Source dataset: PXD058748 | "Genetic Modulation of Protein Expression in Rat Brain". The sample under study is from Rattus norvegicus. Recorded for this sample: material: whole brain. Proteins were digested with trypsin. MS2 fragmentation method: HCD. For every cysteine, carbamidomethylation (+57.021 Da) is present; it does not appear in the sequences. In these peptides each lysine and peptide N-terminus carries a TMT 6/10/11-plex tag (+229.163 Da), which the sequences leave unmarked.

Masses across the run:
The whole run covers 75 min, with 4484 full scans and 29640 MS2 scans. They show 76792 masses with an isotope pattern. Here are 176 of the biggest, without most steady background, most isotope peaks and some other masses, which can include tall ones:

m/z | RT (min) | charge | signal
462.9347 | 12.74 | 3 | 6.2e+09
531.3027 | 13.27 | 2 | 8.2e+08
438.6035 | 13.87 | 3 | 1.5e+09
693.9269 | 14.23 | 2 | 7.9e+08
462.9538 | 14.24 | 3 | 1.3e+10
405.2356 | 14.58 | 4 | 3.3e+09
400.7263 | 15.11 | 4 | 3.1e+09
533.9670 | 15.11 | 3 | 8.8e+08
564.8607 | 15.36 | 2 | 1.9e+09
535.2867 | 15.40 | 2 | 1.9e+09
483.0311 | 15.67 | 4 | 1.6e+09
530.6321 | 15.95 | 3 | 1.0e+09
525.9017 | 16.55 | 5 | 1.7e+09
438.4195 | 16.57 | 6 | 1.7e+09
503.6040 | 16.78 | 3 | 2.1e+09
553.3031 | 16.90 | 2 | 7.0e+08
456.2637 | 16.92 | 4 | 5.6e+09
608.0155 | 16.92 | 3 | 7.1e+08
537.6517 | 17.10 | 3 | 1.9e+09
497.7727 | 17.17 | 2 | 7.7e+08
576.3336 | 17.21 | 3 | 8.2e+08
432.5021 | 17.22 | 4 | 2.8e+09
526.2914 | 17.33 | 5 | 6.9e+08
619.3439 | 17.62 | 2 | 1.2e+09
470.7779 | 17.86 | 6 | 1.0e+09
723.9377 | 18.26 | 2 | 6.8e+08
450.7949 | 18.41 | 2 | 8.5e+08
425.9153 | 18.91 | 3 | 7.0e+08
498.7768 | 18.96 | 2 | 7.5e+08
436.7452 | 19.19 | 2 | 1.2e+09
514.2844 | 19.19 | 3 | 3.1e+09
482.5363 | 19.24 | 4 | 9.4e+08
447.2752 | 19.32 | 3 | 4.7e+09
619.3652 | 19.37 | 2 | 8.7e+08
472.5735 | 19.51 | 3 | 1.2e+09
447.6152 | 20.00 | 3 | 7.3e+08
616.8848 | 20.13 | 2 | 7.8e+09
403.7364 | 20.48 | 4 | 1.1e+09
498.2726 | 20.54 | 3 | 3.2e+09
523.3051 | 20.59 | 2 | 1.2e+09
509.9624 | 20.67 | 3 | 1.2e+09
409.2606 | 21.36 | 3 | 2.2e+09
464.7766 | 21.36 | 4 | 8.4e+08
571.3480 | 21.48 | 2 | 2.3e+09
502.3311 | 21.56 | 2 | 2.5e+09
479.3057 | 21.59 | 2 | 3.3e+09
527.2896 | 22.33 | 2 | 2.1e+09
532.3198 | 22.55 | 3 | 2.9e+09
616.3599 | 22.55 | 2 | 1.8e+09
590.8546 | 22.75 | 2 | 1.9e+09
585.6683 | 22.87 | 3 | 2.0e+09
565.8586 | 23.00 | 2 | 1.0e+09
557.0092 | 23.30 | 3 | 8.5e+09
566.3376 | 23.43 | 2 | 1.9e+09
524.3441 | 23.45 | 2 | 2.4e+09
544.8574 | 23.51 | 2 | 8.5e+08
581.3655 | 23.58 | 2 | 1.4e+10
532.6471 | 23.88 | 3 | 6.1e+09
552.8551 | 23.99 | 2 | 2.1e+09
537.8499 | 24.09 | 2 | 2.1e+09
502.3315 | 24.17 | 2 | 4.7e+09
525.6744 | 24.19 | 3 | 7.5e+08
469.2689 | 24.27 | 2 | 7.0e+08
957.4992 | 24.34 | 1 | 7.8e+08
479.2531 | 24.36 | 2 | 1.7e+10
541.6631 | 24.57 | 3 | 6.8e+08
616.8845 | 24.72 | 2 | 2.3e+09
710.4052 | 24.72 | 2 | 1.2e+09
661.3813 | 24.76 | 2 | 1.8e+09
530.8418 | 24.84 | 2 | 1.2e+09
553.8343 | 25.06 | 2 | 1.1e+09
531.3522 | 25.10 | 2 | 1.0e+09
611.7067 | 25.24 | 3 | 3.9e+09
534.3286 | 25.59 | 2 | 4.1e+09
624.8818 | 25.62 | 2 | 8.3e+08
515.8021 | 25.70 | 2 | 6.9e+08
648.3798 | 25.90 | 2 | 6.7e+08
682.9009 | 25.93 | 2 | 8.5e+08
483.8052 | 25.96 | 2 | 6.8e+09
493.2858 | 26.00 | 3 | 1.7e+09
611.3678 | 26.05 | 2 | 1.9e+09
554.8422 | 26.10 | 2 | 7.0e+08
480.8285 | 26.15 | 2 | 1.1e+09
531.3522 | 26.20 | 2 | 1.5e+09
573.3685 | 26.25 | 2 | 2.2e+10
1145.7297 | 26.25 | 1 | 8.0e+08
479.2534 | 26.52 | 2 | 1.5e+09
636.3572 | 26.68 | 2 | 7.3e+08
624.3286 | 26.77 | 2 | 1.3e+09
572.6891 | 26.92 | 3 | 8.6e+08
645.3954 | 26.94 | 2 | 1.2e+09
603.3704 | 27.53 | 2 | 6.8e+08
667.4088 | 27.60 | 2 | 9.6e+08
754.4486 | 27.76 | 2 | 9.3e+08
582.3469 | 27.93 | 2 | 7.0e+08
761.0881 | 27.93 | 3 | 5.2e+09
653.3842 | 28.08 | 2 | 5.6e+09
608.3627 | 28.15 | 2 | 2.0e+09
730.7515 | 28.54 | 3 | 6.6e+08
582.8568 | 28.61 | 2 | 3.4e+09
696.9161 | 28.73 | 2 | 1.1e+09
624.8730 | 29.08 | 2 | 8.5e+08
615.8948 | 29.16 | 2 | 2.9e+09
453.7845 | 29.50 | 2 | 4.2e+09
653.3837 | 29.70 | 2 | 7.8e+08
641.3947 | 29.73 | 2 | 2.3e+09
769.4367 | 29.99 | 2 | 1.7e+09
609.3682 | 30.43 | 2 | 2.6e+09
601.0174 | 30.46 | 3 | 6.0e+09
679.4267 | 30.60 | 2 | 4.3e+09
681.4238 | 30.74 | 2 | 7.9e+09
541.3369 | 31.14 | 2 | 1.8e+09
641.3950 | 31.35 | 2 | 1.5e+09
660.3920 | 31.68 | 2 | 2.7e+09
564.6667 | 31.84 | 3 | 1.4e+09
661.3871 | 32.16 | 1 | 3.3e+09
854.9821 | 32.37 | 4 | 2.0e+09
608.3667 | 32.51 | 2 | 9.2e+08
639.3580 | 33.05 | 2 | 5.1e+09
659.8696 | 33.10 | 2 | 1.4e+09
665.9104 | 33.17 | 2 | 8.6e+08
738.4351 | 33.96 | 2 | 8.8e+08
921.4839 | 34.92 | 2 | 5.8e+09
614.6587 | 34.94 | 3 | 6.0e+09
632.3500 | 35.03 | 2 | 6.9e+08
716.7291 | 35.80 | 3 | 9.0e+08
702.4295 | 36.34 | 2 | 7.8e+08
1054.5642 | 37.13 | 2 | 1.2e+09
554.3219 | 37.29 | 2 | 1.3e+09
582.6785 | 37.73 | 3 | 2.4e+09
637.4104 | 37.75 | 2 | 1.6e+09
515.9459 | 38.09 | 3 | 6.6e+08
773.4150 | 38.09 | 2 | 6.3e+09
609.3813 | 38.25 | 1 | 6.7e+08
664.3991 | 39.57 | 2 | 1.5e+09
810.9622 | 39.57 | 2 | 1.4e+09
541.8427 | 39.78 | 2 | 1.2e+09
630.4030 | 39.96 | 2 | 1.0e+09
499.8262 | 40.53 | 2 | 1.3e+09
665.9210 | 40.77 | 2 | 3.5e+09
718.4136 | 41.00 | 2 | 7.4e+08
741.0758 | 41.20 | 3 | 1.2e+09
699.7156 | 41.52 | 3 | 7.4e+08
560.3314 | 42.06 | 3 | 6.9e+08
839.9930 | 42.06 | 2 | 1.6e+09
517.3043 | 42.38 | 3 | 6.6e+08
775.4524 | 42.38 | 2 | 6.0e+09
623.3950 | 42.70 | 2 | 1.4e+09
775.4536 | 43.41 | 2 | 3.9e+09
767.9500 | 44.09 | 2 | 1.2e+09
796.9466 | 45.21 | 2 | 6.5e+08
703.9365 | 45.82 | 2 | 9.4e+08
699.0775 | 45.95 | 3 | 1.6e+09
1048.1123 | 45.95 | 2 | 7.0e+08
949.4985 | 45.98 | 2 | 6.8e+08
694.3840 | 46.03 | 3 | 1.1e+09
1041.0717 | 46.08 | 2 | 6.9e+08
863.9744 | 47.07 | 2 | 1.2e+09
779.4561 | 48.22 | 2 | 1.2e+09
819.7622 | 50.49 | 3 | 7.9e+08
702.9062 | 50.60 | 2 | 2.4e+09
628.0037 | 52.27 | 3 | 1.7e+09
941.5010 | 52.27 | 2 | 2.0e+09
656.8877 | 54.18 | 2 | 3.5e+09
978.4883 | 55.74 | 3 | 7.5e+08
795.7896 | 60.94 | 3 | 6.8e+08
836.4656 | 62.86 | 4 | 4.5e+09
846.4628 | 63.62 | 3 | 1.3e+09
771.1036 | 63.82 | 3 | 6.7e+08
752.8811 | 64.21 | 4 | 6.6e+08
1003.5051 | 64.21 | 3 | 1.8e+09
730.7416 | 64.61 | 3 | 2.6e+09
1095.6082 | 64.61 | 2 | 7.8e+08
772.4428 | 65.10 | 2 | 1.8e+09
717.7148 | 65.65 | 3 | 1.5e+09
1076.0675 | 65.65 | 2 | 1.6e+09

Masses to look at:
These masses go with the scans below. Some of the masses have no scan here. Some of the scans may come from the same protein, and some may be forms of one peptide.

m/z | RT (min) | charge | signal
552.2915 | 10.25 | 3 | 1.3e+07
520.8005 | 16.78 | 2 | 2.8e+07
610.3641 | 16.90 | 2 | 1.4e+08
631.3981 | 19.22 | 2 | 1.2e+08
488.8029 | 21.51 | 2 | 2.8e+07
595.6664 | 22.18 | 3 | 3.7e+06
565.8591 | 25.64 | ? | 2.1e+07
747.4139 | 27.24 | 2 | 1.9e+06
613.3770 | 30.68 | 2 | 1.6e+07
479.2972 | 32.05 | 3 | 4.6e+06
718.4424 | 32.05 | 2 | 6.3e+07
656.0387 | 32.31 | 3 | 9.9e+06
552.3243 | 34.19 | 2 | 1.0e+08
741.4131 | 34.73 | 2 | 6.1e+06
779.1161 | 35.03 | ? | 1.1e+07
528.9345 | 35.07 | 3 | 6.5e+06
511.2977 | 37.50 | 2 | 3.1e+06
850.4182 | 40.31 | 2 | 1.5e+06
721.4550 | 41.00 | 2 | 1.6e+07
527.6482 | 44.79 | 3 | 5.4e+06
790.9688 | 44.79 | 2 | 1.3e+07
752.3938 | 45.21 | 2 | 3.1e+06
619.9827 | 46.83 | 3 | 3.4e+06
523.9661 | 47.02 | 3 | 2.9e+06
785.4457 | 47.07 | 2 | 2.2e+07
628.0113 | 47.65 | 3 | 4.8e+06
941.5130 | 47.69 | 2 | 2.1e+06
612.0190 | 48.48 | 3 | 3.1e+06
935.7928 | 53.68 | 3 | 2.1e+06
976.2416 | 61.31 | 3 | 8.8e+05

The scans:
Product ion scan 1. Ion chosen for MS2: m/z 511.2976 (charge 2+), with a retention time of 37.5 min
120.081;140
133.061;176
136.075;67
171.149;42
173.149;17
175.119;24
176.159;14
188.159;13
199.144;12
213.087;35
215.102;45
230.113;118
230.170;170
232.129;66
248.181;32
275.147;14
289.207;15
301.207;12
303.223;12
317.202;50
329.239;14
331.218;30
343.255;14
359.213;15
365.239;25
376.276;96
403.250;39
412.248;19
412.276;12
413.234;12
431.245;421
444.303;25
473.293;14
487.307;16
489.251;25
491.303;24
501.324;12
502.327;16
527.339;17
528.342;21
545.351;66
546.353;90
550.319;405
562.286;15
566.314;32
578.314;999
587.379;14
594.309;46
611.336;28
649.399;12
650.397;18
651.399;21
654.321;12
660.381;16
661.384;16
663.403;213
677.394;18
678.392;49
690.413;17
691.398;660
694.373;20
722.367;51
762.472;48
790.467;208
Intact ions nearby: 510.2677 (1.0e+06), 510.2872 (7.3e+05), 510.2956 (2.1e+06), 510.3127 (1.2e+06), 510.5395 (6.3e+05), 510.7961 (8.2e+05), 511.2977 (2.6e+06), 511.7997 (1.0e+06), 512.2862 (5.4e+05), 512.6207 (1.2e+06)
Ion assignments: 133.061 y1 +N | 232.129 y2 +V | 317.202 b1 +S | 431.245 b2 +N | 578.314 b3 +F | 691.398 b4 +I | 790.467 b5 +V | 215.102 y2-NH3 | 413.234 b2-H2O | 289.207 a1 | 403.250 a2 | 550.319 a3 | 663.403 a4 | 762.472 a5 | 171.149 internal-VV-CO | 199.144 internal-VV | 120.081 imm(F) | 230.170 intact tag
Candidates, best first:
1. SNFIVVN - 90%

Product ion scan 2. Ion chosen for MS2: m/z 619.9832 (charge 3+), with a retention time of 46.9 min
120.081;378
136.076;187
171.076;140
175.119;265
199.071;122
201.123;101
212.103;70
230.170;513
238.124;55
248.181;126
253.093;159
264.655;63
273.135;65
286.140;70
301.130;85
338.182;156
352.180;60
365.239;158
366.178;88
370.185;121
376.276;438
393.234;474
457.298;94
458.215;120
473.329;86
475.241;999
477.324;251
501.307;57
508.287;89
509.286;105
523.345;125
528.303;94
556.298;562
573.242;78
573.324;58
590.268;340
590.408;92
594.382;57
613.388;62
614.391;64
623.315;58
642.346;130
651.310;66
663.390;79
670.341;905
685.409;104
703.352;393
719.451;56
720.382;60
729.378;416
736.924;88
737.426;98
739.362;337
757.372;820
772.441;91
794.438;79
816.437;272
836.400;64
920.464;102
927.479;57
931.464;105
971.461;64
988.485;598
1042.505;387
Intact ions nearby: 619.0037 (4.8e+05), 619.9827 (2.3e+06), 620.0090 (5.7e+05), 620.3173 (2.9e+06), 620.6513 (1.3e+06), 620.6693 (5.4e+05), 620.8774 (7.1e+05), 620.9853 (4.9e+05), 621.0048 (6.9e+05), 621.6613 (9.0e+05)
Ion assignments: 175.119 y1 +R | 338.182 y2 +Y | 475.241 y3 +H | 238.124 y3++ | 590.268 y4 +D | 703.352 y5 +I | 352.180 y5++ | 816.437 y6 +I | 931.464 y7 +D | 988.485 y8 +G | 393.234 b1 +Y | 556.298 b2 +Y | 670.341 b3 +N | 757.372 b4 +S | 927.479 b6 +IG | 1042.505 b7 +D | 458.215 y3-NH3 | 573.242 y4-NH3 | 971.461 y8-NH3 | 739.362 b4-H2O | 365.239 a1 | 528.303 a2 | 642.346 a3 | 729.378 a4 | 201.123 internal-SI | 253.093 internal-DH | 273.135 internal-HY-CO | 286.140 internal-IGD | 301.130 internal-HY | 366.178 internal-IDH | 136.076 imm(Y) | 230.170 intact tag
Candidates, best first:
1. YYNSIGDIIDHYR - 99%

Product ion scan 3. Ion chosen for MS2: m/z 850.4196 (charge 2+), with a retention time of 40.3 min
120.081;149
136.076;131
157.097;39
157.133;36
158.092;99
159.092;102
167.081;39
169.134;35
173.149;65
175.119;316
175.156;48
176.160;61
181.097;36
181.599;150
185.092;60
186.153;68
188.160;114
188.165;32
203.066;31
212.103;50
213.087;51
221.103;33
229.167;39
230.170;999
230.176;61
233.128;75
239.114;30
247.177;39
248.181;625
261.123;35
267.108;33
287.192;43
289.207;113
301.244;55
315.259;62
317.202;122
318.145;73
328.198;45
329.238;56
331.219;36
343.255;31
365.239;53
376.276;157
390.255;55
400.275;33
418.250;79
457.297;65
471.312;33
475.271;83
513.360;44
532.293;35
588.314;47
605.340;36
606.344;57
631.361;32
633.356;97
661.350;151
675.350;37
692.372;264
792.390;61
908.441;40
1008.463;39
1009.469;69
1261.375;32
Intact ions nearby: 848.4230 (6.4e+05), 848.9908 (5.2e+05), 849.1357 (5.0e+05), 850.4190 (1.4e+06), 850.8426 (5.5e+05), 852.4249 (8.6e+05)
Ion assignments: 175.119 y1 +R | 605.340 y5 | 692.372 y6 +S | 908.441 y8 +TD | 317.202 b1 +S | 418.250 b2 +T | 475.271 b3 +G | 661.350 b4 +W | 792.390 b5 +M | 1008.463 b7 +TD | 158.092 y1-NH3 | 328.198 y3-NH3 | 588.314 y5-NH3 | 675.350 y6-NH3 | 289.207 a1 | 390.255 a2 | 633.356 a4 | 318.145 internal-PYG | 136.076 imm(Y) | 159.092 imm(W) | 230.170 intact tag
Candidates, best first:
1. STGWMTDSPYGLR - 99%

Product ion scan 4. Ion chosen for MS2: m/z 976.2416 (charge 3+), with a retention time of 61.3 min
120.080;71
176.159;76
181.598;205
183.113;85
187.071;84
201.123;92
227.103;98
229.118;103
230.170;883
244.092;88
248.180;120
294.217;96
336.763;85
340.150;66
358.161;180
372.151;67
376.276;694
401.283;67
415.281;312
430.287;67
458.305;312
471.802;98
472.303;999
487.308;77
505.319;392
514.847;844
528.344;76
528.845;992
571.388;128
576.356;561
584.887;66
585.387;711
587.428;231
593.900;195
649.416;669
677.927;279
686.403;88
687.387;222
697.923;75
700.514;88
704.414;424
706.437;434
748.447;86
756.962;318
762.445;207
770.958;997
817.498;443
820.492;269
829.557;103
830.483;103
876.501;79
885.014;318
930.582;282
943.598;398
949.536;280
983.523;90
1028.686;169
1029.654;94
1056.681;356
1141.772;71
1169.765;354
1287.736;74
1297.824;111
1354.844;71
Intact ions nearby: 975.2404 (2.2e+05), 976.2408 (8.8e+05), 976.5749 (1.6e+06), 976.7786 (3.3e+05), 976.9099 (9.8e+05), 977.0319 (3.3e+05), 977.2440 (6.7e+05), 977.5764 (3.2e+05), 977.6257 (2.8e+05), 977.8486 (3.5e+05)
Ion assignments: 376.276 y1 +K | 505.319 y2 +E | 576.356 y3 +A | 704.414 y4 +Q | 817.498 y5 +L | 930.582 y6 +I | 1029.654 y7 +V | 1287.736 y9 +EE | 587.428 b1 +K | 294.217 b1++ | 700.514 b2 +L | 829.557 b3 +E | 415.281 b3++ | 943.598 b4 +N | 472.303 b4++ | 1056.681 b5 +L | 528.845 b5++ | 1169.765 b6 +L | 585.387 b6++ | 1297.824 b7 +Q | 649.416 b7++ | 1354.844 b8 +G | 677.927 b8++ | 706.437 b9++ +G | 770.958 b10++ +E | 820.492 b11++ +V | 885.014 b12++ +E | 949.536 b13++ +E | 487.308 y2-H2O | 686.403 y4-H2O | 687.387 y4-NH3 | 697.923 b9-NH3++ | 762.445 b10-NH3++ | 876.501 b12-NH3++ | 1028.686 a5 | 1141.772 a6 | 187.071 internal-GE | 201.123 internal-EV-CO | 229.118 internal-EV | 244.092 internal-EN | 340.150 internal-EVE-H2O | 358.161 internal-EVE | 372.151 internal-QGGE | 230.170 intact tag
Candidates, best first:
1. KLENLLQGGEVEEVILQAEK - 99%

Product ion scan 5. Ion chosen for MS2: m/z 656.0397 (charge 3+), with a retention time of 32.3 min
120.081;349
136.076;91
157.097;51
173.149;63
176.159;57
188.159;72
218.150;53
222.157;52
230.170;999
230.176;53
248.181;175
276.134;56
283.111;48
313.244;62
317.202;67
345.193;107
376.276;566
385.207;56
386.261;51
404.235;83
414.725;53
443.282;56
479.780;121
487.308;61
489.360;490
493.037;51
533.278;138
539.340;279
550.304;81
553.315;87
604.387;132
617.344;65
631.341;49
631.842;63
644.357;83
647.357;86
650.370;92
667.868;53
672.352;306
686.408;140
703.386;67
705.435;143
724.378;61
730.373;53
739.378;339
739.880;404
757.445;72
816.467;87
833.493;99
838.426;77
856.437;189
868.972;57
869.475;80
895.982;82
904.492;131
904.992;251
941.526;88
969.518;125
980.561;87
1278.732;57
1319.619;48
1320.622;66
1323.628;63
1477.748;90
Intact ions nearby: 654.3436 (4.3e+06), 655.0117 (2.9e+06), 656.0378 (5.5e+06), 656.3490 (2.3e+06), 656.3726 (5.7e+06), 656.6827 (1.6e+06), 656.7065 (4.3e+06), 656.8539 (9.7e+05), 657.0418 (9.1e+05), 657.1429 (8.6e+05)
Ion assignments: 376.276 y1 +K | 489.360 y2 +L | 604.387 y3 +D | 705.435 y4 +T | 833.493 y5 +Q | 980.561 y6 +F | 317.202 b1 +S | 404.235 b2 +S | 533.278 b3 +E | 345.193 b4++ +R | 631.341 b9++ | 1477.748 b11 +TD | 739.378 b11++ | 816.467 y5-NH3 | 672.352 b4-NH3 | 385.207 b5-NH3++ | 856.437 b6-NH3 | 969.518 b7-NH3 | 730.373 b11-H2O++ | 650.370 precursor-NH3+++ | 276.134 internal-FQ | 120.081 imm(F) | 230.170 intact tag | 631.842 b9++ M+1 | 739.880 b11++ M+1
Candidates, best first:
1. SSERPSLFQTDLK - 99%

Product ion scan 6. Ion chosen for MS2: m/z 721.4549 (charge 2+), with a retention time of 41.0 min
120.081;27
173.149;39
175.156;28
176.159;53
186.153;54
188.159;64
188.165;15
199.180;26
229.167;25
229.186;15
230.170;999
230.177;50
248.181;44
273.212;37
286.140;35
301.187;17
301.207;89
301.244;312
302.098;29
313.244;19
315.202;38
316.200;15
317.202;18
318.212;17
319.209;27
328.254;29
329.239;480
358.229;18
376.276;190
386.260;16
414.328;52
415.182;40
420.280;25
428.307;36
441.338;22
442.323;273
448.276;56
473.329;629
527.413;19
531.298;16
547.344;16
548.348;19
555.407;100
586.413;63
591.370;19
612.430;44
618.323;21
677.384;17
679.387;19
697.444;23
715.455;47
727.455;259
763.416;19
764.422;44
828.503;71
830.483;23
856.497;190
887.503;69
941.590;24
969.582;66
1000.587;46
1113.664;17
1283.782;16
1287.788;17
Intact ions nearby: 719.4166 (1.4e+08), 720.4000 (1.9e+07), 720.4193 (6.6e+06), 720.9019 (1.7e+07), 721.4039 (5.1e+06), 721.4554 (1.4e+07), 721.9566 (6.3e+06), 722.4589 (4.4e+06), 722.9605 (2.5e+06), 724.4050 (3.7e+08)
Ion assignments: 376.276 y1 +K | 473.329 y2 +P | 586.413 y3 +L | 715.455 y4 +E | 358.229 y4++ | 830.483 y5 +D | 887.503 y6 +G | 1000.587 y7 +L | 1113.664 y8 +I | 329.239 b1 +V | 442.323 b2 +I | 555.407 b3 +L | 612.430 b4 +G | 727.455 b5 +D | 856.497 b6 +E | 969.582 b7 +L | 697.444 y4-H2O | 301.244 a1 | 414.328 a2 | 527.413 a3 | 828.503 a6 | 941.590 a7 | 286.140 internal-LGD | 302.098 internal-GDE | 415.182 internal-LGDE | 230.170 intact tag
Candidates, best first:
1. VILGDELPK - 99%

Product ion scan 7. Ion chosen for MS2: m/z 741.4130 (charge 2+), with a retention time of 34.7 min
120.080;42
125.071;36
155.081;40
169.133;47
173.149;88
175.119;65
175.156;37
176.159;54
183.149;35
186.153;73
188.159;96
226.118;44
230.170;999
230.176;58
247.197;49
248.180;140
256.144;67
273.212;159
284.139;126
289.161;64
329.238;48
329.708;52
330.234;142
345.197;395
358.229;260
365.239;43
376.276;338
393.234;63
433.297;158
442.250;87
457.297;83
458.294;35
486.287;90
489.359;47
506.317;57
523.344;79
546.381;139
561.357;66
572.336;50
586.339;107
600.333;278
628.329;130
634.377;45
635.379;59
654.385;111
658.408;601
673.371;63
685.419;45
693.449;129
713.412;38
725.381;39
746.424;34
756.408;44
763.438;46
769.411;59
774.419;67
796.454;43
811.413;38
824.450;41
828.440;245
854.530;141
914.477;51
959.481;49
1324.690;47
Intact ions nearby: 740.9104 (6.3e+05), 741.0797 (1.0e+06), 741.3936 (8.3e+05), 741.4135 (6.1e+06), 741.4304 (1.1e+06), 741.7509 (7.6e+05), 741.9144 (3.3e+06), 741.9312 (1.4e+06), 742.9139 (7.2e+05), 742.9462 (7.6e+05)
Ion assignments: 376.276 y1 +K | 523.344 y2 +F | 654.385 y3 +M | 769.411 y4 +D | 358.229 b1 +Q | 486.287 b2 +Q | 600.333 b3 +N | 713.412 b4 +L | 828.440 b5 +D | 959.481 b6 +M | 506.317 y2-NH3 | 811.413 b5-NH3 | 330.234 a1 | 458.294 a2 | 572.336 a3 | 685.419 a4 | 120.080 imm(F) | 230.170 intact tag
Candidates, best first:
1. QQNLDMFK - 99%
Likely co-fragmented peptide: DPWPVPQGK/2 at m/z 741.43, with 433.297 y2 | 442.250 b2 | 561.357 y3 | 628.329 b3 | 658.408 y4 | 725.381 b4 | 824.450 b5 | 854.530 y6

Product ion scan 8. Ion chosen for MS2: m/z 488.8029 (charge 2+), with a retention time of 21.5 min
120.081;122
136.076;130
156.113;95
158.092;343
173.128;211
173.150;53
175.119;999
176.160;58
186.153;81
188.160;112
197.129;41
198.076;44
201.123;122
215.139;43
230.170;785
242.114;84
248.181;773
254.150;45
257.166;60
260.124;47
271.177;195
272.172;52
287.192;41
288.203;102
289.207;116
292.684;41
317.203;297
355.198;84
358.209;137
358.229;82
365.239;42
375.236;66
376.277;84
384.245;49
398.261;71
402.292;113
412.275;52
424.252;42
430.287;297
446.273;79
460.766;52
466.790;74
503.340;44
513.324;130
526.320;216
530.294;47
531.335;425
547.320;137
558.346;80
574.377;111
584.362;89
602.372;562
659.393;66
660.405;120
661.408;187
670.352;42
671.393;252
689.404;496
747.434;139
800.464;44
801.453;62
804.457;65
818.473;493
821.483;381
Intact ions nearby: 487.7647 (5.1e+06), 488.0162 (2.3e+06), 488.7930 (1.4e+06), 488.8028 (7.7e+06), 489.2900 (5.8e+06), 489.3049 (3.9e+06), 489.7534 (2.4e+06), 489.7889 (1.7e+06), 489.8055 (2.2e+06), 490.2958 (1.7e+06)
Ion assignments: 175.119 y1 +R | 288.203 y2 +L | 375.236 y3 +S | 446.273 y4 +A | 547.320 y5 +T | 660.405 y6 +I | 317.203 b1 +S | 430.287 b2 +I | 531.335 b3 +T | 602.372 b4 +A | 689.404 b5 +S | 158.092 y1-NH3 | 271.177 y2-NH3 | 358.209 y3-NH3 | 530.294 y5-NH3 | 412.275 b2-H2O | 513.324 b3-H2O | 584.362 b4-H2O | 671.393 b5-H2O | 289.207 a1 | 402.292 a2 | 503.340 a3 | 574.377 a4 | 661.408 a5 | 173.128 internal-SL-CO | 197.129 internal-IT-H2O | 201.123 internal-SL | 215.139 internal-IT | 242.114 internal-TAS-H2O | 260.124 internal-TAS | 230.170 intact tag
Candidates, best first:
1. SITASLR - 95%
2. SLTASLR - 5%

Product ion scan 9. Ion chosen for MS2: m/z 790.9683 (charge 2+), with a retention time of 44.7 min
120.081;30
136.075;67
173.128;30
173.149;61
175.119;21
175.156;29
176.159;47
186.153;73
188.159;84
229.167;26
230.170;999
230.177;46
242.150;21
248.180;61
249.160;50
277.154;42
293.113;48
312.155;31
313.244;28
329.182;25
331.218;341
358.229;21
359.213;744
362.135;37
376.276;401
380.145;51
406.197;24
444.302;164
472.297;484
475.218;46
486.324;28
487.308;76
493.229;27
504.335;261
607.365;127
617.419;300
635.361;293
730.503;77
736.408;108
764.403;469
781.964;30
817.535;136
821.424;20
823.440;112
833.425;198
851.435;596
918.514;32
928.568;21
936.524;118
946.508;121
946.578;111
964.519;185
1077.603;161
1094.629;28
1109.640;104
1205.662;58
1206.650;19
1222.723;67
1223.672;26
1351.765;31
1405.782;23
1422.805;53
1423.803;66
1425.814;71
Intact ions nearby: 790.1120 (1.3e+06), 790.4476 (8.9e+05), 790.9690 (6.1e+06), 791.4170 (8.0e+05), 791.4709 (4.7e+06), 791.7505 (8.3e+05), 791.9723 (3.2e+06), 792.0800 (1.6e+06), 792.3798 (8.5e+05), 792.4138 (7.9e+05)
Ion assignments: 376.276 y1 +K | 504.335 y2 +Q | 617.419 y3 +L | 730.503 y4 +I | 817.535 y5 +S | 946.578 y6 +E | 1109.640 y7 +Y | 1222.723 y8 +L | 359.213 b1 +E | 472.297 b2 +L | 635.361 b3 +Y | 764.403 b4 +E | 851.435 b5 +S | 964.519 b6 +I | 1077.603 b7 +L | 1205.662 b8 +Q | 486.324 y2-H2O | 487.308 y2-NH3 | 928.568 y6-H2O | 833.425 b5-H2O | 946.508 b6-H2O | 331.218 a1 | 444.302 a2 | 607.365 a3 | 736.408 a4 | 823.440 a5 | 936.524 a6 | 781.964 precursor-H2O++ | 242.150 internal-LQ | 249.160 internal-LY-CO | 277.154 internal-LY | 293.113 internal-YE | 362.135 internal-YES-H2O | 380.145 internal-YES | 406.197 internal-LYE | 493.229 internal-LYES | 136.075 imm(Y) | 230.170 intact tag
Candidates, best first:
1. ELYESILQK - 99%

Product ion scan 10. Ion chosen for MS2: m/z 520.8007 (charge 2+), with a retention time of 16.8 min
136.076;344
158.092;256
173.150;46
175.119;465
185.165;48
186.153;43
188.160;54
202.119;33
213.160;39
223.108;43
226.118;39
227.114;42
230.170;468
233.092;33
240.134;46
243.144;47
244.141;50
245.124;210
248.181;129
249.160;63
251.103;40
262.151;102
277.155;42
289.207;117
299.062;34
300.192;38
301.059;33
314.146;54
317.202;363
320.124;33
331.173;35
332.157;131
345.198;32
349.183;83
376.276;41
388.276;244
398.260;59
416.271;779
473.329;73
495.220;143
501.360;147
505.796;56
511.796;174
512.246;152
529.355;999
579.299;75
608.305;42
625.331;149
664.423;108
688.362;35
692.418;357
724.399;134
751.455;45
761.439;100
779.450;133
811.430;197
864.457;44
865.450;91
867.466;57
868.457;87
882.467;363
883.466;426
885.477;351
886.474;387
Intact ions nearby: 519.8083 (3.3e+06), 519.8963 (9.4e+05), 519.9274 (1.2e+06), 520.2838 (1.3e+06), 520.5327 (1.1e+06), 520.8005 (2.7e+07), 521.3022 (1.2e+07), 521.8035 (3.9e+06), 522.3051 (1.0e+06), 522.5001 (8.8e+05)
Ion assignments: 175.119 y1 +R | 262.151 y2 +S | 349.183 y3 +S | 512.246 y4 +Y | 625.331 y5 +I | 724.399 y6 +V | 317.202 b1 +S | 416.271 b2 +V | 529.355 b3 +I | 692.418 b4 +Y | 779.450 b5 +S | 158.092 y1-NH3 | 244.141 y2-H2O | 245.124 y2-NH3 | 331.173 y3-H2O | 332.157 y3-NH3 | 495.220 y4-NH3 | 608.305 y5-NH3 | 398.260 b2-H2O | 761.439 b5-H2O | 289.207 a1 | 388.276 a2 | 501.360 a3 | 664.423 a4 | 751.455 a5 | 511.796 precursor-H2O++ | 185.165 internal-VI-CO | 213.160 internal-VI | 223.108 internal-YS-CO | 233.092 internal-YS-H2O | 249.160 internal-IY-CO | 251.103 internal-YS | 277.155 internal-IY | 136.076 imm(Y) | 230.170 intact tag
Candidates, best first:
1. SVIYSSR - 99%

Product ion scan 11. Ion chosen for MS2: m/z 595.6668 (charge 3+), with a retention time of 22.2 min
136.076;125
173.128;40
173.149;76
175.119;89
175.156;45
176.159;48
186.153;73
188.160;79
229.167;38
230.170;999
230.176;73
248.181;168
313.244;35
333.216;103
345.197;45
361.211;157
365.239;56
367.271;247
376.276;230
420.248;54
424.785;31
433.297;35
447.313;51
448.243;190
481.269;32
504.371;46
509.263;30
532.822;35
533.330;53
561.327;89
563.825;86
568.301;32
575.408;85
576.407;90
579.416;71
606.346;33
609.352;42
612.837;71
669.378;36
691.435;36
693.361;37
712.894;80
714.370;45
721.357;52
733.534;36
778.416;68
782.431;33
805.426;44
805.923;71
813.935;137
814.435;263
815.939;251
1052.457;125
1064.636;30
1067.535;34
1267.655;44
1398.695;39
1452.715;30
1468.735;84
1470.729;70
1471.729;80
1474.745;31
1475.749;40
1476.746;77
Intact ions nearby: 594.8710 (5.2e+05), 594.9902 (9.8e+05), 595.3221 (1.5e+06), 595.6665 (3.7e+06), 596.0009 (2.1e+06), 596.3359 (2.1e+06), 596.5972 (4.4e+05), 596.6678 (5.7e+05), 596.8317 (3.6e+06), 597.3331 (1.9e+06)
Ion assignments: 376.276 y1 +K | 733.534 y2 +K | 367.271 y2++ | 424.785 y3++ +D | 1064.636 y5 +SE | 532.822 y5++ | 612.837 y6++ +C | 669.378 y7++ +I | 712.894 y8++ +S | 361.211 b1 +M | 448.243 b2 +S | 561.327 b3 +I | 721.357 b4 +C | 1052.457 b7 +SED | 333.216 a1 | 420.248 a2 | 533.330 a3 | 693.361 a4 | 230.170 intact tag
Candidates, best first:
1. MSICSEDKK - 99%

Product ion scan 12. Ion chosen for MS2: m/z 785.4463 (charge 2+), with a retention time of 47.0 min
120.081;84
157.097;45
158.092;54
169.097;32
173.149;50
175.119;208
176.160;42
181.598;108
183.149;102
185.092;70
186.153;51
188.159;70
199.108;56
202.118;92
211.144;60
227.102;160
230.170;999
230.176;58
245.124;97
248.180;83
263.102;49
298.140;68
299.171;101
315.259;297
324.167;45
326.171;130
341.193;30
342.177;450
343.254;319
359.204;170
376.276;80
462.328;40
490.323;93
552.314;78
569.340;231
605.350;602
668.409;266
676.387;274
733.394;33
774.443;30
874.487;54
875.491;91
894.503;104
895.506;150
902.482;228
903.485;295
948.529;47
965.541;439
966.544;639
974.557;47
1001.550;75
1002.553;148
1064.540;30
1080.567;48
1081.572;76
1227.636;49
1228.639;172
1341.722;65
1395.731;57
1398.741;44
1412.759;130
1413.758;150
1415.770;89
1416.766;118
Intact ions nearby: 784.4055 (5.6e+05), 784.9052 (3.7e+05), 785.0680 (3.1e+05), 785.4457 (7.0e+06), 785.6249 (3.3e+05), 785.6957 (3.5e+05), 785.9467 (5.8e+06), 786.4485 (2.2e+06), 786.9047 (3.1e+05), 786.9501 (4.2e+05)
Ion assignments: 175.119 y1 +R | 359.204 y3 +PS | 569.340 y5 +PL | 668.409 y6 +V | 894.503 y8 +PE | 965.541 y9 +A | 1080.567 y10 +D | 1227.636 y11 +F | 343.254 b1 +L | 490.323 b2 +F | 605.350 b3 +D | 676.387 b4 +A | 902.482 b6 +PE | 1001.550 b7 +V | 158.092 y1-NH3 | 245.124 y2-NH3 | 341.193 y3-H2O | 342.177 y3-NH3 | 552.314 y5-NH3 | 315.259 a1 | 462.328 a2 | 874.487 a6 | 157.097 internal-PS-CO | 169.097 internal-AP | 183.149 internal-PL-CO | 185.092 internal-PS | 199.108 internal-PE-CO | 211.144 internal-PL | 227.102 internal-PE | 263.102 internal-FD | 298.140 internal-APE | 326.171 internal-PEV | 120.081 imm(F) | 230.170 intact tag
Candidates, best first:
1. LFDAPEVPLPSR - 99%

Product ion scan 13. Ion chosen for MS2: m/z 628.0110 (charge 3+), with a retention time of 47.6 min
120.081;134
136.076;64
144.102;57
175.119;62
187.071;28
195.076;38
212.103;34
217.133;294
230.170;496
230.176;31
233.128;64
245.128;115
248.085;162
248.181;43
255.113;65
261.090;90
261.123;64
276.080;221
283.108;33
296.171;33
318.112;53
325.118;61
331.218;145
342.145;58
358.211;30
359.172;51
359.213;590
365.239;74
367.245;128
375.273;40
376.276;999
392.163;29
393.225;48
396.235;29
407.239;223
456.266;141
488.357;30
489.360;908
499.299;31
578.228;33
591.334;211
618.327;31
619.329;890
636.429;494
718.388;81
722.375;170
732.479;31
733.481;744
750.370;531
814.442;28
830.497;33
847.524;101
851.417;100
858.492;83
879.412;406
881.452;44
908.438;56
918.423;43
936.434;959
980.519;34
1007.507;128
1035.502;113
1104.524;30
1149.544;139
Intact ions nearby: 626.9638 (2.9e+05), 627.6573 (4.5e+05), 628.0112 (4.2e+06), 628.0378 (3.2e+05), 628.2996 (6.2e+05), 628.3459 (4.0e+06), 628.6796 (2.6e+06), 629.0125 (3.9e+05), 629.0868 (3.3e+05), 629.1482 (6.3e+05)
Ion assignments: 376.276 y1 +K | 489.360 y2 +I | 636.429 y3 +F | 733.481 y4 +P | 367.245 y4++ | 847.524 y5 +N | 359.213 b1 +E | 456.266 b2 +P | 619.329 b3 +Y | 750.370 b4 +M | 879.412 b5 +E | 936.434 b6 +G | 1035.502 b7 +V | 1149.544 b8 +N | 830.497 y5-NH3 | 918.423 b6-H2O | 331.218 a1 | 591.334 a3 | 722.375 a4 | 851.417 a5 | 908.438 a6 | 1007.507 a7 | 187.071 internal-EG | 212.103 internal-NP | 217.133 internal-PF-CO | 233.128 internal-PY-CO | 245.128 internal-PF | 261.090 internal-ME | 261.123 internal-PY | 318.112 internal-MEG | 358.211 internal-PFI | 359.172 internal-NPF | 392.163 internal-PYM | 578.228 internal-PYMEG | 120.081 imm(F) | 136.076 imm(Y) | 230.170 intact tag
Candidates, best first:
1. EPYMEGVNPFIK - 99%

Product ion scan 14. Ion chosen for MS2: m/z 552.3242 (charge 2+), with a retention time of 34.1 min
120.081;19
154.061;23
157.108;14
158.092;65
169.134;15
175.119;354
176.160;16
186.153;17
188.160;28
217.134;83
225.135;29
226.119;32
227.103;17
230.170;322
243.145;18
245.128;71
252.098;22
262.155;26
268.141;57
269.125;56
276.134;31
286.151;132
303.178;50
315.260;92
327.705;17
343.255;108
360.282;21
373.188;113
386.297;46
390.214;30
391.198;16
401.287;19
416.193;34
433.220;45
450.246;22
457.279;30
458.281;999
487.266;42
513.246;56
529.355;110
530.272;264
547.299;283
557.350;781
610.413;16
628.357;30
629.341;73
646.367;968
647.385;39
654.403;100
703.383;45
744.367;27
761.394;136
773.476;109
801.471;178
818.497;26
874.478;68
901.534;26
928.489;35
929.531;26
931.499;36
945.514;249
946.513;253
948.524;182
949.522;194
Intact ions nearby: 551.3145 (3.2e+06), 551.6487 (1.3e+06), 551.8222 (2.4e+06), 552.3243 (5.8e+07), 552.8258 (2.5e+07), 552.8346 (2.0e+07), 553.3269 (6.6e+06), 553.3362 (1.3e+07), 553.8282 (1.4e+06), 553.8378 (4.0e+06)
Ion assignments: 175.119 y1 +R | 303.178 y2 +Q | 450.246 y3 +F | 547.299 y4 +P | 646.367 y5 +V | 761.394 y6 +D | 343.255 b1 +L | 458.281 b2 +D | 557.350 b3 +V | 654.403 b4 +P | 801.471 b5 +F | 929.531 b6 +Q | 157.108 y1-H2O | 158.092 y1-NH3 | 286.151 y2-NH3 | 433.220 y3-NH3 | 530.272 y4-NH3 | 629.341 y5-NH3 | 744.367 y6-NH3 | 315.260 a1 | 529.355 a3 | 773.476 a5 | 901.534 a6 | 217.134 internal-PF-CO | 245.128 internal-PF | 276.134 internal-FQ | 373.188 internal-PFQ | 120.081 imm(F) | 230.170 intact tag
Candidates, best first:
1. LDVPFQR - 99%

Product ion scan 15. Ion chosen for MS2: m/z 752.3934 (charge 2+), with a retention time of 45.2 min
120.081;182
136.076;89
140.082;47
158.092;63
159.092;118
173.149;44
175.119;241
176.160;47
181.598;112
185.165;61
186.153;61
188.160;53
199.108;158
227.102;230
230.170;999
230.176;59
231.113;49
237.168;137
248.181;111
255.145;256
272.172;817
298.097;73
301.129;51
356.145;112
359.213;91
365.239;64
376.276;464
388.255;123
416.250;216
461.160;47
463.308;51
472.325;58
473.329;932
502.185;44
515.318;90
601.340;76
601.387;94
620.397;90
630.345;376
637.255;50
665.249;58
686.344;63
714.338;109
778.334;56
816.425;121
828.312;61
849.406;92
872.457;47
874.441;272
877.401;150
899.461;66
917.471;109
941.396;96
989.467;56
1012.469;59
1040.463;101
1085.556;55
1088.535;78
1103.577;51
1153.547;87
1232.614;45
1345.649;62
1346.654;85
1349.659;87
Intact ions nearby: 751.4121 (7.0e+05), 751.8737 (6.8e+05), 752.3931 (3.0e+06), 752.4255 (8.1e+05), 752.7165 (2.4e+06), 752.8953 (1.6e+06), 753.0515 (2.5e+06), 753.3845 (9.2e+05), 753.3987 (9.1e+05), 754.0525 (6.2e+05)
Ion assignments: 175.119 y1 +R | 272.172 y2 +P | 874.441 y7 | 989.467 y8 +D | 1088.535 y9 +V | 416.250 b1 +W | 515.318 b2 +V | 630.345 b3 +D | 816.425 b4 +W | 917.471 b5 +T | 1103.577 b7 +VS | 1232.614 b8 +E | 158.092 y1-NH3 | 255.145 y2-NH3 | 899.461 b5-H2O | 1085.556 b7-H2O | 388.255 a1 | 159.092 imm(W) | 230.170 intact tag
Candidates, best first:
1. WVDWTVSEPR - 99%

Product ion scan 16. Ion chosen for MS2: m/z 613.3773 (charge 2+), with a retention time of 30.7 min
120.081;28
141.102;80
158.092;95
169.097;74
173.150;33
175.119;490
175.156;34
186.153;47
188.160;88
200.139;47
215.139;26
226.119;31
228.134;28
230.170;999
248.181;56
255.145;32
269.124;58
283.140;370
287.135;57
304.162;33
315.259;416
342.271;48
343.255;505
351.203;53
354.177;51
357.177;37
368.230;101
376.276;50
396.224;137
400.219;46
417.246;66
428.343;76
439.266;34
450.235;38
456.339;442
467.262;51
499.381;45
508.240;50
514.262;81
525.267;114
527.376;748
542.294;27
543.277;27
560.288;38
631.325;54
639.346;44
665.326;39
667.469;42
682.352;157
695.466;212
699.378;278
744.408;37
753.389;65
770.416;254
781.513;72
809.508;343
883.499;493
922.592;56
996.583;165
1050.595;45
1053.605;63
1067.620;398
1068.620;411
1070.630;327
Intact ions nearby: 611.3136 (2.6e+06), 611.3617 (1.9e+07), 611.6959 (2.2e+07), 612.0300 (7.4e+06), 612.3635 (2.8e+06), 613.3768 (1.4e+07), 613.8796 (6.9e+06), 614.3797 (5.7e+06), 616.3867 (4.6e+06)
Ion assignments: 175.119 y1 +R | 304.162 y2 +E | 417.246 y3 +L | 699.378 y6 +PAN | 770.416 y7 +A | 883.499 y8 +I | 343.255 b1 +I | 456.339 b2 +I | 527.376 b3 +A | 695.466 b5 +PA | 809.508 b6 +N | 922.592 b7 +L | 158.092 y1-NH3 | 287.135 y2-NH3 | 400.219 y3-NH3 | 514.262 y4-NH3 | 682.352 y6-NH3 | 753.389 y7-NH3 | 315.259 a1 | 428.343 a2 | 499.381 a3 | 667.469 a5 | 781.513 a6 | 141.102 internal-AP-CO | 169.097 internal-AP | 200.139 internal-NL-CO | 228.134 internal-NL | 283.140 internal-PAN | 354.177 internal-APAN | 357.177 internal-NLE | 396.224 internal-PANL | 525.267 internal-PANLE | 230.170 intact tag
Candidates, best first:
1. IIAPANLER - 90%

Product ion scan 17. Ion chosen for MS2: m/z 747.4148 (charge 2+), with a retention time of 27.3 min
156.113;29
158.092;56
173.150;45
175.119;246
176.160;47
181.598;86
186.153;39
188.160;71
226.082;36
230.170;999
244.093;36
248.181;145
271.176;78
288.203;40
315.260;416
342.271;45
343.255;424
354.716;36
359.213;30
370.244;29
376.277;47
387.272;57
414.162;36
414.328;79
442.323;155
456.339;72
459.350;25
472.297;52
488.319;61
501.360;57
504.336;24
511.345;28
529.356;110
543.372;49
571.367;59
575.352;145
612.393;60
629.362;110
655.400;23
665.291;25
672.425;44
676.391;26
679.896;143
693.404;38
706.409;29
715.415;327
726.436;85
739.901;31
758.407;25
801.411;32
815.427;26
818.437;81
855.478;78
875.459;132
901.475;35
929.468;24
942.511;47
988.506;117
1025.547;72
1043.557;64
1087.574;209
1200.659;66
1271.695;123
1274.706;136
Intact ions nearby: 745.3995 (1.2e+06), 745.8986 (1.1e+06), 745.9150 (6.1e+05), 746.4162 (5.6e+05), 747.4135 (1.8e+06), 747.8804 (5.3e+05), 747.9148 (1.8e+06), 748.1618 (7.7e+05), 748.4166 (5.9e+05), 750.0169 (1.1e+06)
Ion assignments: 175.119 y1 +R | 288.203 y2 +L | 387.272 y3 +V | 488.319 y4 +T | 575.352 y5 +S | 818.437 y7 +NE | 343.255 b1 +I | 442.323 b2 +V | 529.356 b3 +S | 676.391 b4 +M(+15.99) | 158.092 y1-NH3 | 271.176 y2-NH3 | 370.244 y3-NH3 | 801.411 y7-NH3 | 901.475 y8-CH4SO | 1087.574 y10-CH4SO | 511.345 b3-H2O | 612.393 b4-CH4SO | 726.436 b5-CH4SO | 855.478 b6-CH4SO | 942.511 b7-CH4SO | 988.506 b7-H2O | 1043.557 b8-CH4SO | 315.260 a1 | 414.328 a2 | 501.360 a3 | 715.415 precursor-CH4SO++ | 230.170 intact tag
Candidates, best first:
1. IVSM(+15.99)NESTVLR - 99%

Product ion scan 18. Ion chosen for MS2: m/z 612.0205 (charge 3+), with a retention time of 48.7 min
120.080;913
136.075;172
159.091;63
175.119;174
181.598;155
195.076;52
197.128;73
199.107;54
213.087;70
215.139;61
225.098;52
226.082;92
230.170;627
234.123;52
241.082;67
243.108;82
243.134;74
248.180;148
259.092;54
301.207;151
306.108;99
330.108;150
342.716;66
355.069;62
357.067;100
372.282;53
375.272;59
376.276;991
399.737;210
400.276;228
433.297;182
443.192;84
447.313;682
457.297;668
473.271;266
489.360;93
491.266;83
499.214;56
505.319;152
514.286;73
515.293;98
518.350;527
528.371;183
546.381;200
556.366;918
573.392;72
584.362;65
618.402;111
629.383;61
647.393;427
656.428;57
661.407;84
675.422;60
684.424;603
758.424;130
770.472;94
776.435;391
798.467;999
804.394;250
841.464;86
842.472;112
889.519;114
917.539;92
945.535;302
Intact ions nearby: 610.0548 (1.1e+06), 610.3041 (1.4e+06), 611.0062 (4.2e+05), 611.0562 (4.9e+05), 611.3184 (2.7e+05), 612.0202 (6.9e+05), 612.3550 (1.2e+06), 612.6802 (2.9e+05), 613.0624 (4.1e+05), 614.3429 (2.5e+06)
Ion assignments: 376.276 y1 +K | 447.313 y2 +A | 518.350 y3 +A | 647.393 y4 +E | 776.435 y5 +E | 889.519 y6 +L | 301.207 b1 +A | 400.276 b2 +V | 457.297 b3 +G | 556.366 b4 +V | 684.424 b5 +Q | 798.467 b6 +N | 945.535 b7 +F | 629.383 y4-H2O | 758.424 y5-H2O | 372.282 a2 | 528.371 a4 | 656.428 a5 | 770.472 a6 | 917.539 a7 | 215.139 internal-LE-CO | 241.082 internal-EE-H2O | 243.108 internal-QN | 243.134 internal-LE | 259.092 internal-EE | 120.080 imm(F) | 230.170 intact tag
Candidates, best first:
1. AVGVQNFLEEAAK - 99%

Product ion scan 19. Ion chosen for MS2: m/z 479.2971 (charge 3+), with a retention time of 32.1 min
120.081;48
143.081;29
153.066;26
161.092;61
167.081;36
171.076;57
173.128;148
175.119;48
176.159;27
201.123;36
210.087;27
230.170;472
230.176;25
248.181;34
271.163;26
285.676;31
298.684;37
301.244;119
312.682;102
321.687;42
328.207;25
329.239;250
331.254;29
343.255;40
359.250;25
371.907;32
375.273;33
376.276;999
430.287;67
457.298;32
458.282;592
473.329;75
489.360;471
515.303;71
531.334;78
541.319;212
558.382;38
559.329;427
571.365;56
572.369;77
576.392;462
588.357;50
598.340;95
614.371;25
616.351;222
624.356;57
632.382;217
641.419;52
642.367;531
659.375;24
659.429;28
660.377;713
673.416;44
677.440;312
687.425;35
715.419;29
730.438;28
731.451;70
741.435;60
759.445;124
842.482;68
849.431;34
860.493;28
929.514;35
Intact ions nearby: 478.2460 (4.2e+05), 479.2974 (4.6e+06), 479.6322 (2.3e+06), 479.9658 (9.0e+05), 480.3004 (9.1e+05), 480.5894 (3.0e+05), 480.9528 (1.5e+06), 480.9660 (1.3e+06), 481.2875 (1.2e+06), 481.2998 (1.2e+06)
Ion assignments: 376.276 y1 +K | 489.360 y2 +L | 576.392 y3 +S | 677.440 y4 +T | 329.239 b1 +V | 458.282 b2 +E | 559.329 b3 +T | 660.377 b4 +T | 759.445 b5 +V | 860.493 b6 +T | 359.250 y1-NH3 | 558.382 y3-H2O | 659.429 y4-H2O | 541.319 b3-H2O | 642.367 b4-H2O | 741.435 b5-H2O | 842.482 b6-H2O | 929.514 b7-H2O | 301.244 a1 | 430.287 a2 | 531.334 a3 | 632.382 a4 | 731.451 a5 | 173.128 internal-TV-CO | 201.123 internal-TV | 230.170 intact tag
Candidates, best first:
1. VETTVTSLK - 99%

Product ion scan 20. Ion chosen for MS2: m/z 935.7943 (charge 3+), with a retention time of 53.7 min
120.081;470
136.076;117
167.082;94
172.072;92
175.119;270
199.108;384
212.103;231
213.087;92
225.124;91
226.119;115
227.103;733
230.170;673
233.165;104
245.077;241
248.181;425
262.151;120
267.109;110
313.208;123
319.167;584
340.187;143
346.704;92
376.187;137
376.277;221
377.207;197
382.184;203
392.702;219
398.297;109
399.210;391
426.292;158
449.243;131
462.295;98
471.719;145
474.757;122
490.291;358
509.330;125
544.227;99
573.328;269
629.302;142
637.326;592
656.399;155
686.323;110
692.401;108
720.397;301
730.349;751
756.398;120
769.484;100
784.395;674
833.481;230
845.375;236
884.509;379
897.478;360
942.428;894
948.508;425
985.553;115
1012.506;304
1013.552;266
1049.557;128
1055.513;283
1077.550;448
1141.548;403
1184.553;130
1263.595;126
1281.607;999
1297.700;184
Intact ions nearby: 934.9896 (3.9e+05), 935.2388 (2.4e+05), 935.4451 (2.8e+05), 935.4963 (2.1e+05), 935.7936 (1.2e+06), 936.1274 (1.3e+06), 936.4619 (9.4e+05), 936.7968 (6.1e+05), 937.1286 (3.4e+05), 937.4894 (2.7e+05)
Ion assignments: 175.119 y1 +R | 262.151 y2 +S | 399.210 y3 +H | 629.302 y5 +TE | 730.349 y6 +T | 845.375 y7 +D | 942.428 y8 +P | 471.719 y8++ | 1055.513 y9 +L | 1184.553 y10 +E | 1281.607 y11 +P | 377.207 b1 +M(+15.99) | 490.291 b2 +I | 637.326 b3 +M(+15.99) | 784.395 b4 +F | 897.478 b5 +L | 1012.506 b6 +D | 1141.548 b7 +E | 382.184 y3-NH3 | 1263.595 y11-H2O | 426.292 b2-CH4SO | 573.328 b3-CH4SO | 720.397 b4-CH4SO | 833.481 b5-CH4SO | 948.508 b6-CH4SO | 1077.550 b7-CH4SO | 462.295 a2 | 756.398 a4 | 172.072 internal-GN | 199.108 internal-PE-CO | 213.087 internal-PD | 227.103 internal-PE | 245.077 internal-DE | 267.109 internal-EH | 340.187 internal-PEL | 376.187 internal-FLD | 544.227 internal-PDTTE | 120.081 imm(F) | 230.170 intact tag
Candidates, best first:
1. M(+15.99)IM(+15.99)FLDELGNVPELPDTTEHSR - 99%

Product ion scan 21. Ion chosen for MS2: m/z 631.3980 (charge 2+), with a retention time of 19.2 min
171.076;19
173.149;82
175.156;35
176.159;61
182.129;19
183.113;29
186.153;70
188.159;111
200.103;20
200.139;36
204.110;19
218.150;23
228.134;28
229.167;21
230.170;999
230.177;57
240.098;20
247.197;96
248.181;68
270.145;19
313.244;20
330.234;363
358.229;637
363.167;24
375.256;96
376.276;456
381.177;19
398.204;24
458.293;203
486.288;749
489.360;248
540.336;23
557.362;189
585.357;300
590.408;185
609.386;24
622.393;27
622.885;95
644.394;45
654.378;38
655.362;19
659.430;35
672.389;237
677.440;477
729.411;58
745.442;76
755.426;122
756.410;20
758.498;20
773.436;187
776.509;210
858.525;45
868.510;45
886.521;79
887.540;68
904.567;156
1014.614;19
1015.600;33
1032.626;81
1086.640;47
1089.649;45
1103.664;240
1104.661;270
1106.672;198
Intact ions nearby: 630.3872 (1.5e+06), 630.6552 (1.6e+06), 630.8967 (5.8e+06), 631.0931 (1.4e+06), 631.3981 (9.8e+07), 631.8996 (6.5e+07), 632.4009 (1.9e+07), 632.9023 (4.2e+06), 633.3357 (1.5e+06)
Ion assignments: 376.276 y1 +K | 489.360 y2 +L | 590.408 y3 +T | 677.440 y4 +S | 776.509 y5 +V | 904.567 y6 +Q | 358.229 b1 +Q | 486.288 b2 +Q | 585.357 b3 +V | 672.389 b4 +S | 773.436 b5 +T | 886.521 b6 +L | 659.430 y4-H2O | 758.498 y5-H2O | 887.540 y6-NH3 | 654.378 b4-H2O | 655.362 b4-NH3 | 755.426 b5-H2O | 756.410 b5-NH3 | 868.510 b6-H2O | 330.234 a1 | 458.293 a2 | 557.362 a3 | 644.394 a4 | 745.442 a5 | 858.525 a6 | 622.393 precursor-H2O++ | 622.885 precursor-NH3++ | 200.139 internal-QV-CO | 228.134 internal-QV | 230.170 intact tag
Candidates, best first:
1. QQVSTLK - 99%

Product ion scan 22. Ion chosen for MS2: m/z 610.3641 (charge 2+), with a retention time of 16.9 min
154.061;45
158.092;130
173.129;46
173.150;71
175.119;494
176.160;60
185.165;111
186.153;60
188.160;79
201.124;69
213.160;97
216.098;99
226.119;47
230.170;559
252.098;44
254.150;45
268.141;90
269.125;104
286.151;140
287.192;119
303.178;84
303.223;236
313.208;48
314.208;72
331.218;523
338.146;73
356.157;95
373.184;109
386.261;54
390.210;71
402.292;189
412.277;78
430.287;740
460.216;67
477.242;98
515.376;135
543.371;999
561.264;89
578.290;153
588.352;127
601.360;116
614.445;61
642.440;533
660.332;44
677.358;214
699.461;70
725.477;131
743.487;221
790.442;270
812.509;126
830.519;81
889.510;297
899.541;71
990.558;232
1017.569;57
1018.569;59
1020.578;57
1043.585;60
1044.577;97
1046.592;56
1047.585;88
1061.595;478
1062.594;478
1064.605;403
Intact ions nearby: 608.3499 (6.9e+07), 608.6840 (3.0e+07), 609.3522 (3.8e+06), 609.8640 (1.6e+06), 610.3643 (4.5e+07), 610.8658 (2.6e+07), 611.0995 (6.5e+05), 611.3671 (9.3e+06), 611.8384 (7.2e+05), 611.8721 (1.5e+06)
Ion assignments: 175.119 y1 +R | 303.178 y2 +Q | 390.210 y3 +S | 477.242 y4 +S | 578.290 y5 +T | 677.358 y6 +V | 790.442 y7 +I | 889.510 y8 +V | 331.218 b1 +T | 430.287 b2 +V | 543.371 b3 +I | 642.440 b4 +V | 743.487 b5 +T | 830.519 b6 +S | 158.092 y1-NH3 | 286.151 y2-NH3 | 373.184 y3-NH3 | 460.216 y4-NH3 | 561.264 y5-NH3 | 660.332 y6-NH3 | 412.277 b2-H2O | 725.477 b5-H2O | 812.509 b6-H2O | 899.541 b7-H2O | 303.223 a1 | 402.292 a2 | 515.376 a3 | 614.445 a4 | 601.360 precursor-H2O++ | 173.129 internal-VT-CO | 185.165 internal-VI-CO | 201.124 internal-VT | 213.160 internal-VI | 216.098 internal-SQ | 314.208 internal-IVT | 230.170 intact tag
Candidates, best first:
1. TVIVTSSQR - 99%

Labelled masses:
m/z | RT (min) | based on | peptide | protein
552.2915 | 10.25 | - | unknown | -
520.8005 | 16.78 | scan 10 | SVIYSSR | Tamm41
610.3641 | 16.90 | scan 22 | TVIVTSSQR | Pck2
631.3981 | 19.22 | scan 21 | QQVSTLK | Uso1
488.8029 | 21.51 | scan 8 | SITASLR | Tuba1a (or a close relative)
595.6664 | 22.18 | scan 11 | MSICSEDKK | Kidins220
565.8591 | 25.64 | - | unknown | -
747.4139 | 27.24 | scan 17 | IVSM(+15.99)NESTVLR | Tamm41
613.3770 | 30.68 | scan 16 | IIAPANLER | -
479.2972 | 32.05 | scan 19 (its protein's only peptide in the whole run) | VETTVTSLK | Tpd52l1 (rests on one peptide)
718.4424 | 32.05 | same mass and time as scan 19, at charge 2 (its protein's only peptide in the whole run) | VETTVTSLK | Tpd52l1 (rests on one peptide)
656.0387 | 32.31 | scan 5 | SSERPSLFQTDLK | Kidins220
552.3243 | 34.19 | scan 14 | LDVPFQR | Gdpd1
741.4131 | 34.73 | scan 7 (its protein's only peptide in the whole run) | QQNLDMFK | Clvs2 (rests on one peptide)
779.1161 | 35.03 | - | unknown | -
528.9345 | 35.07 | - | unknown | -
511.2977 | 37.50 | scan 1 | SNFIVVN | Nelfcd
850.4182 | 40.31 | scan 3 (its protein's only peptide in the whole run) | STGWMTDSPYGLR | Ganc (rests on one peptide)
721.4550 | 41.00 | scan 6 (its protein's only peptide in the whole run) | VILGDELPK | Psmb9 (rests on one peptide)
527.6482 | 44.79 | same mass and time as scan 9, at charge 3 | ELYESILQK | Tamm41
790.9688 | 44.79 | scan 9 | ELYESILQK | Tamm41
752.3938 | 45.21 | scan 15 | WVDWTVSEPR | Nelfcd
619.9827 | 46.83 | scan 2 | YYNSIGDIIDHYR | Rasa1
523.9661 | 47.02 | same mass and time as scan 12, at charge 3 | LFDAPEVPLPSR | Mtor
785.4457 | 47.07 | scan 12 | LFDAPEVPLPSR | Mtor
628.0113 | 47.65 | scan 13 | EPYMEGVNPFIK | Rasa1
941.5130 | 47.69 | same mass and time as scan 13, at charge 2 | EPYMEGVNPFIK | Rasa1
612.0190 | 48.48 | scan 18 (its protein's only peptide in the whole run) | AVGVQNFLEEAAK | Pusl1 (rests on one peptide)
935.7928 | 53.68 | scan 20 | M(+15.99)IM(+15.99)FLDELGNVPELPDTTEHSR | Rasa1
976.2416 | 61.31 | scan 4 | KLENLLQGGEVEEVILQAEK | Ndufa5

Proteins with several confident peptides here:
- Scans 1 and 15: 2 peptides of Negative elongation factor complex member C/D (Nelfcd, A0A8I6B5Y3). These scans cover residues 431-440 and 585-591 of its 591 residues.
- Scans 2, 13 and 20: 3 peptides of Ras GTPase-activating protein 1 (Rasa1, P50904). These scans cover residues 406-418, 941-952 and 958-979 of its 1038 residues.
- Scans 5 and 11: 2 peptides of Kinase D-interacting substrate of 220 kDa (Kidins220, Q9EQG6). These scans cover residues 1488-1500 and 1635-1643 of its 1762 residues.
- Scans 9, 10 and 17: 3 peptides of Phosphatidate cytidylyltransferase, mitochondrial (Tamm41, D3ZKT0). These scans cover residues 140-150, 214-222 and 317-323 of its 337 residues.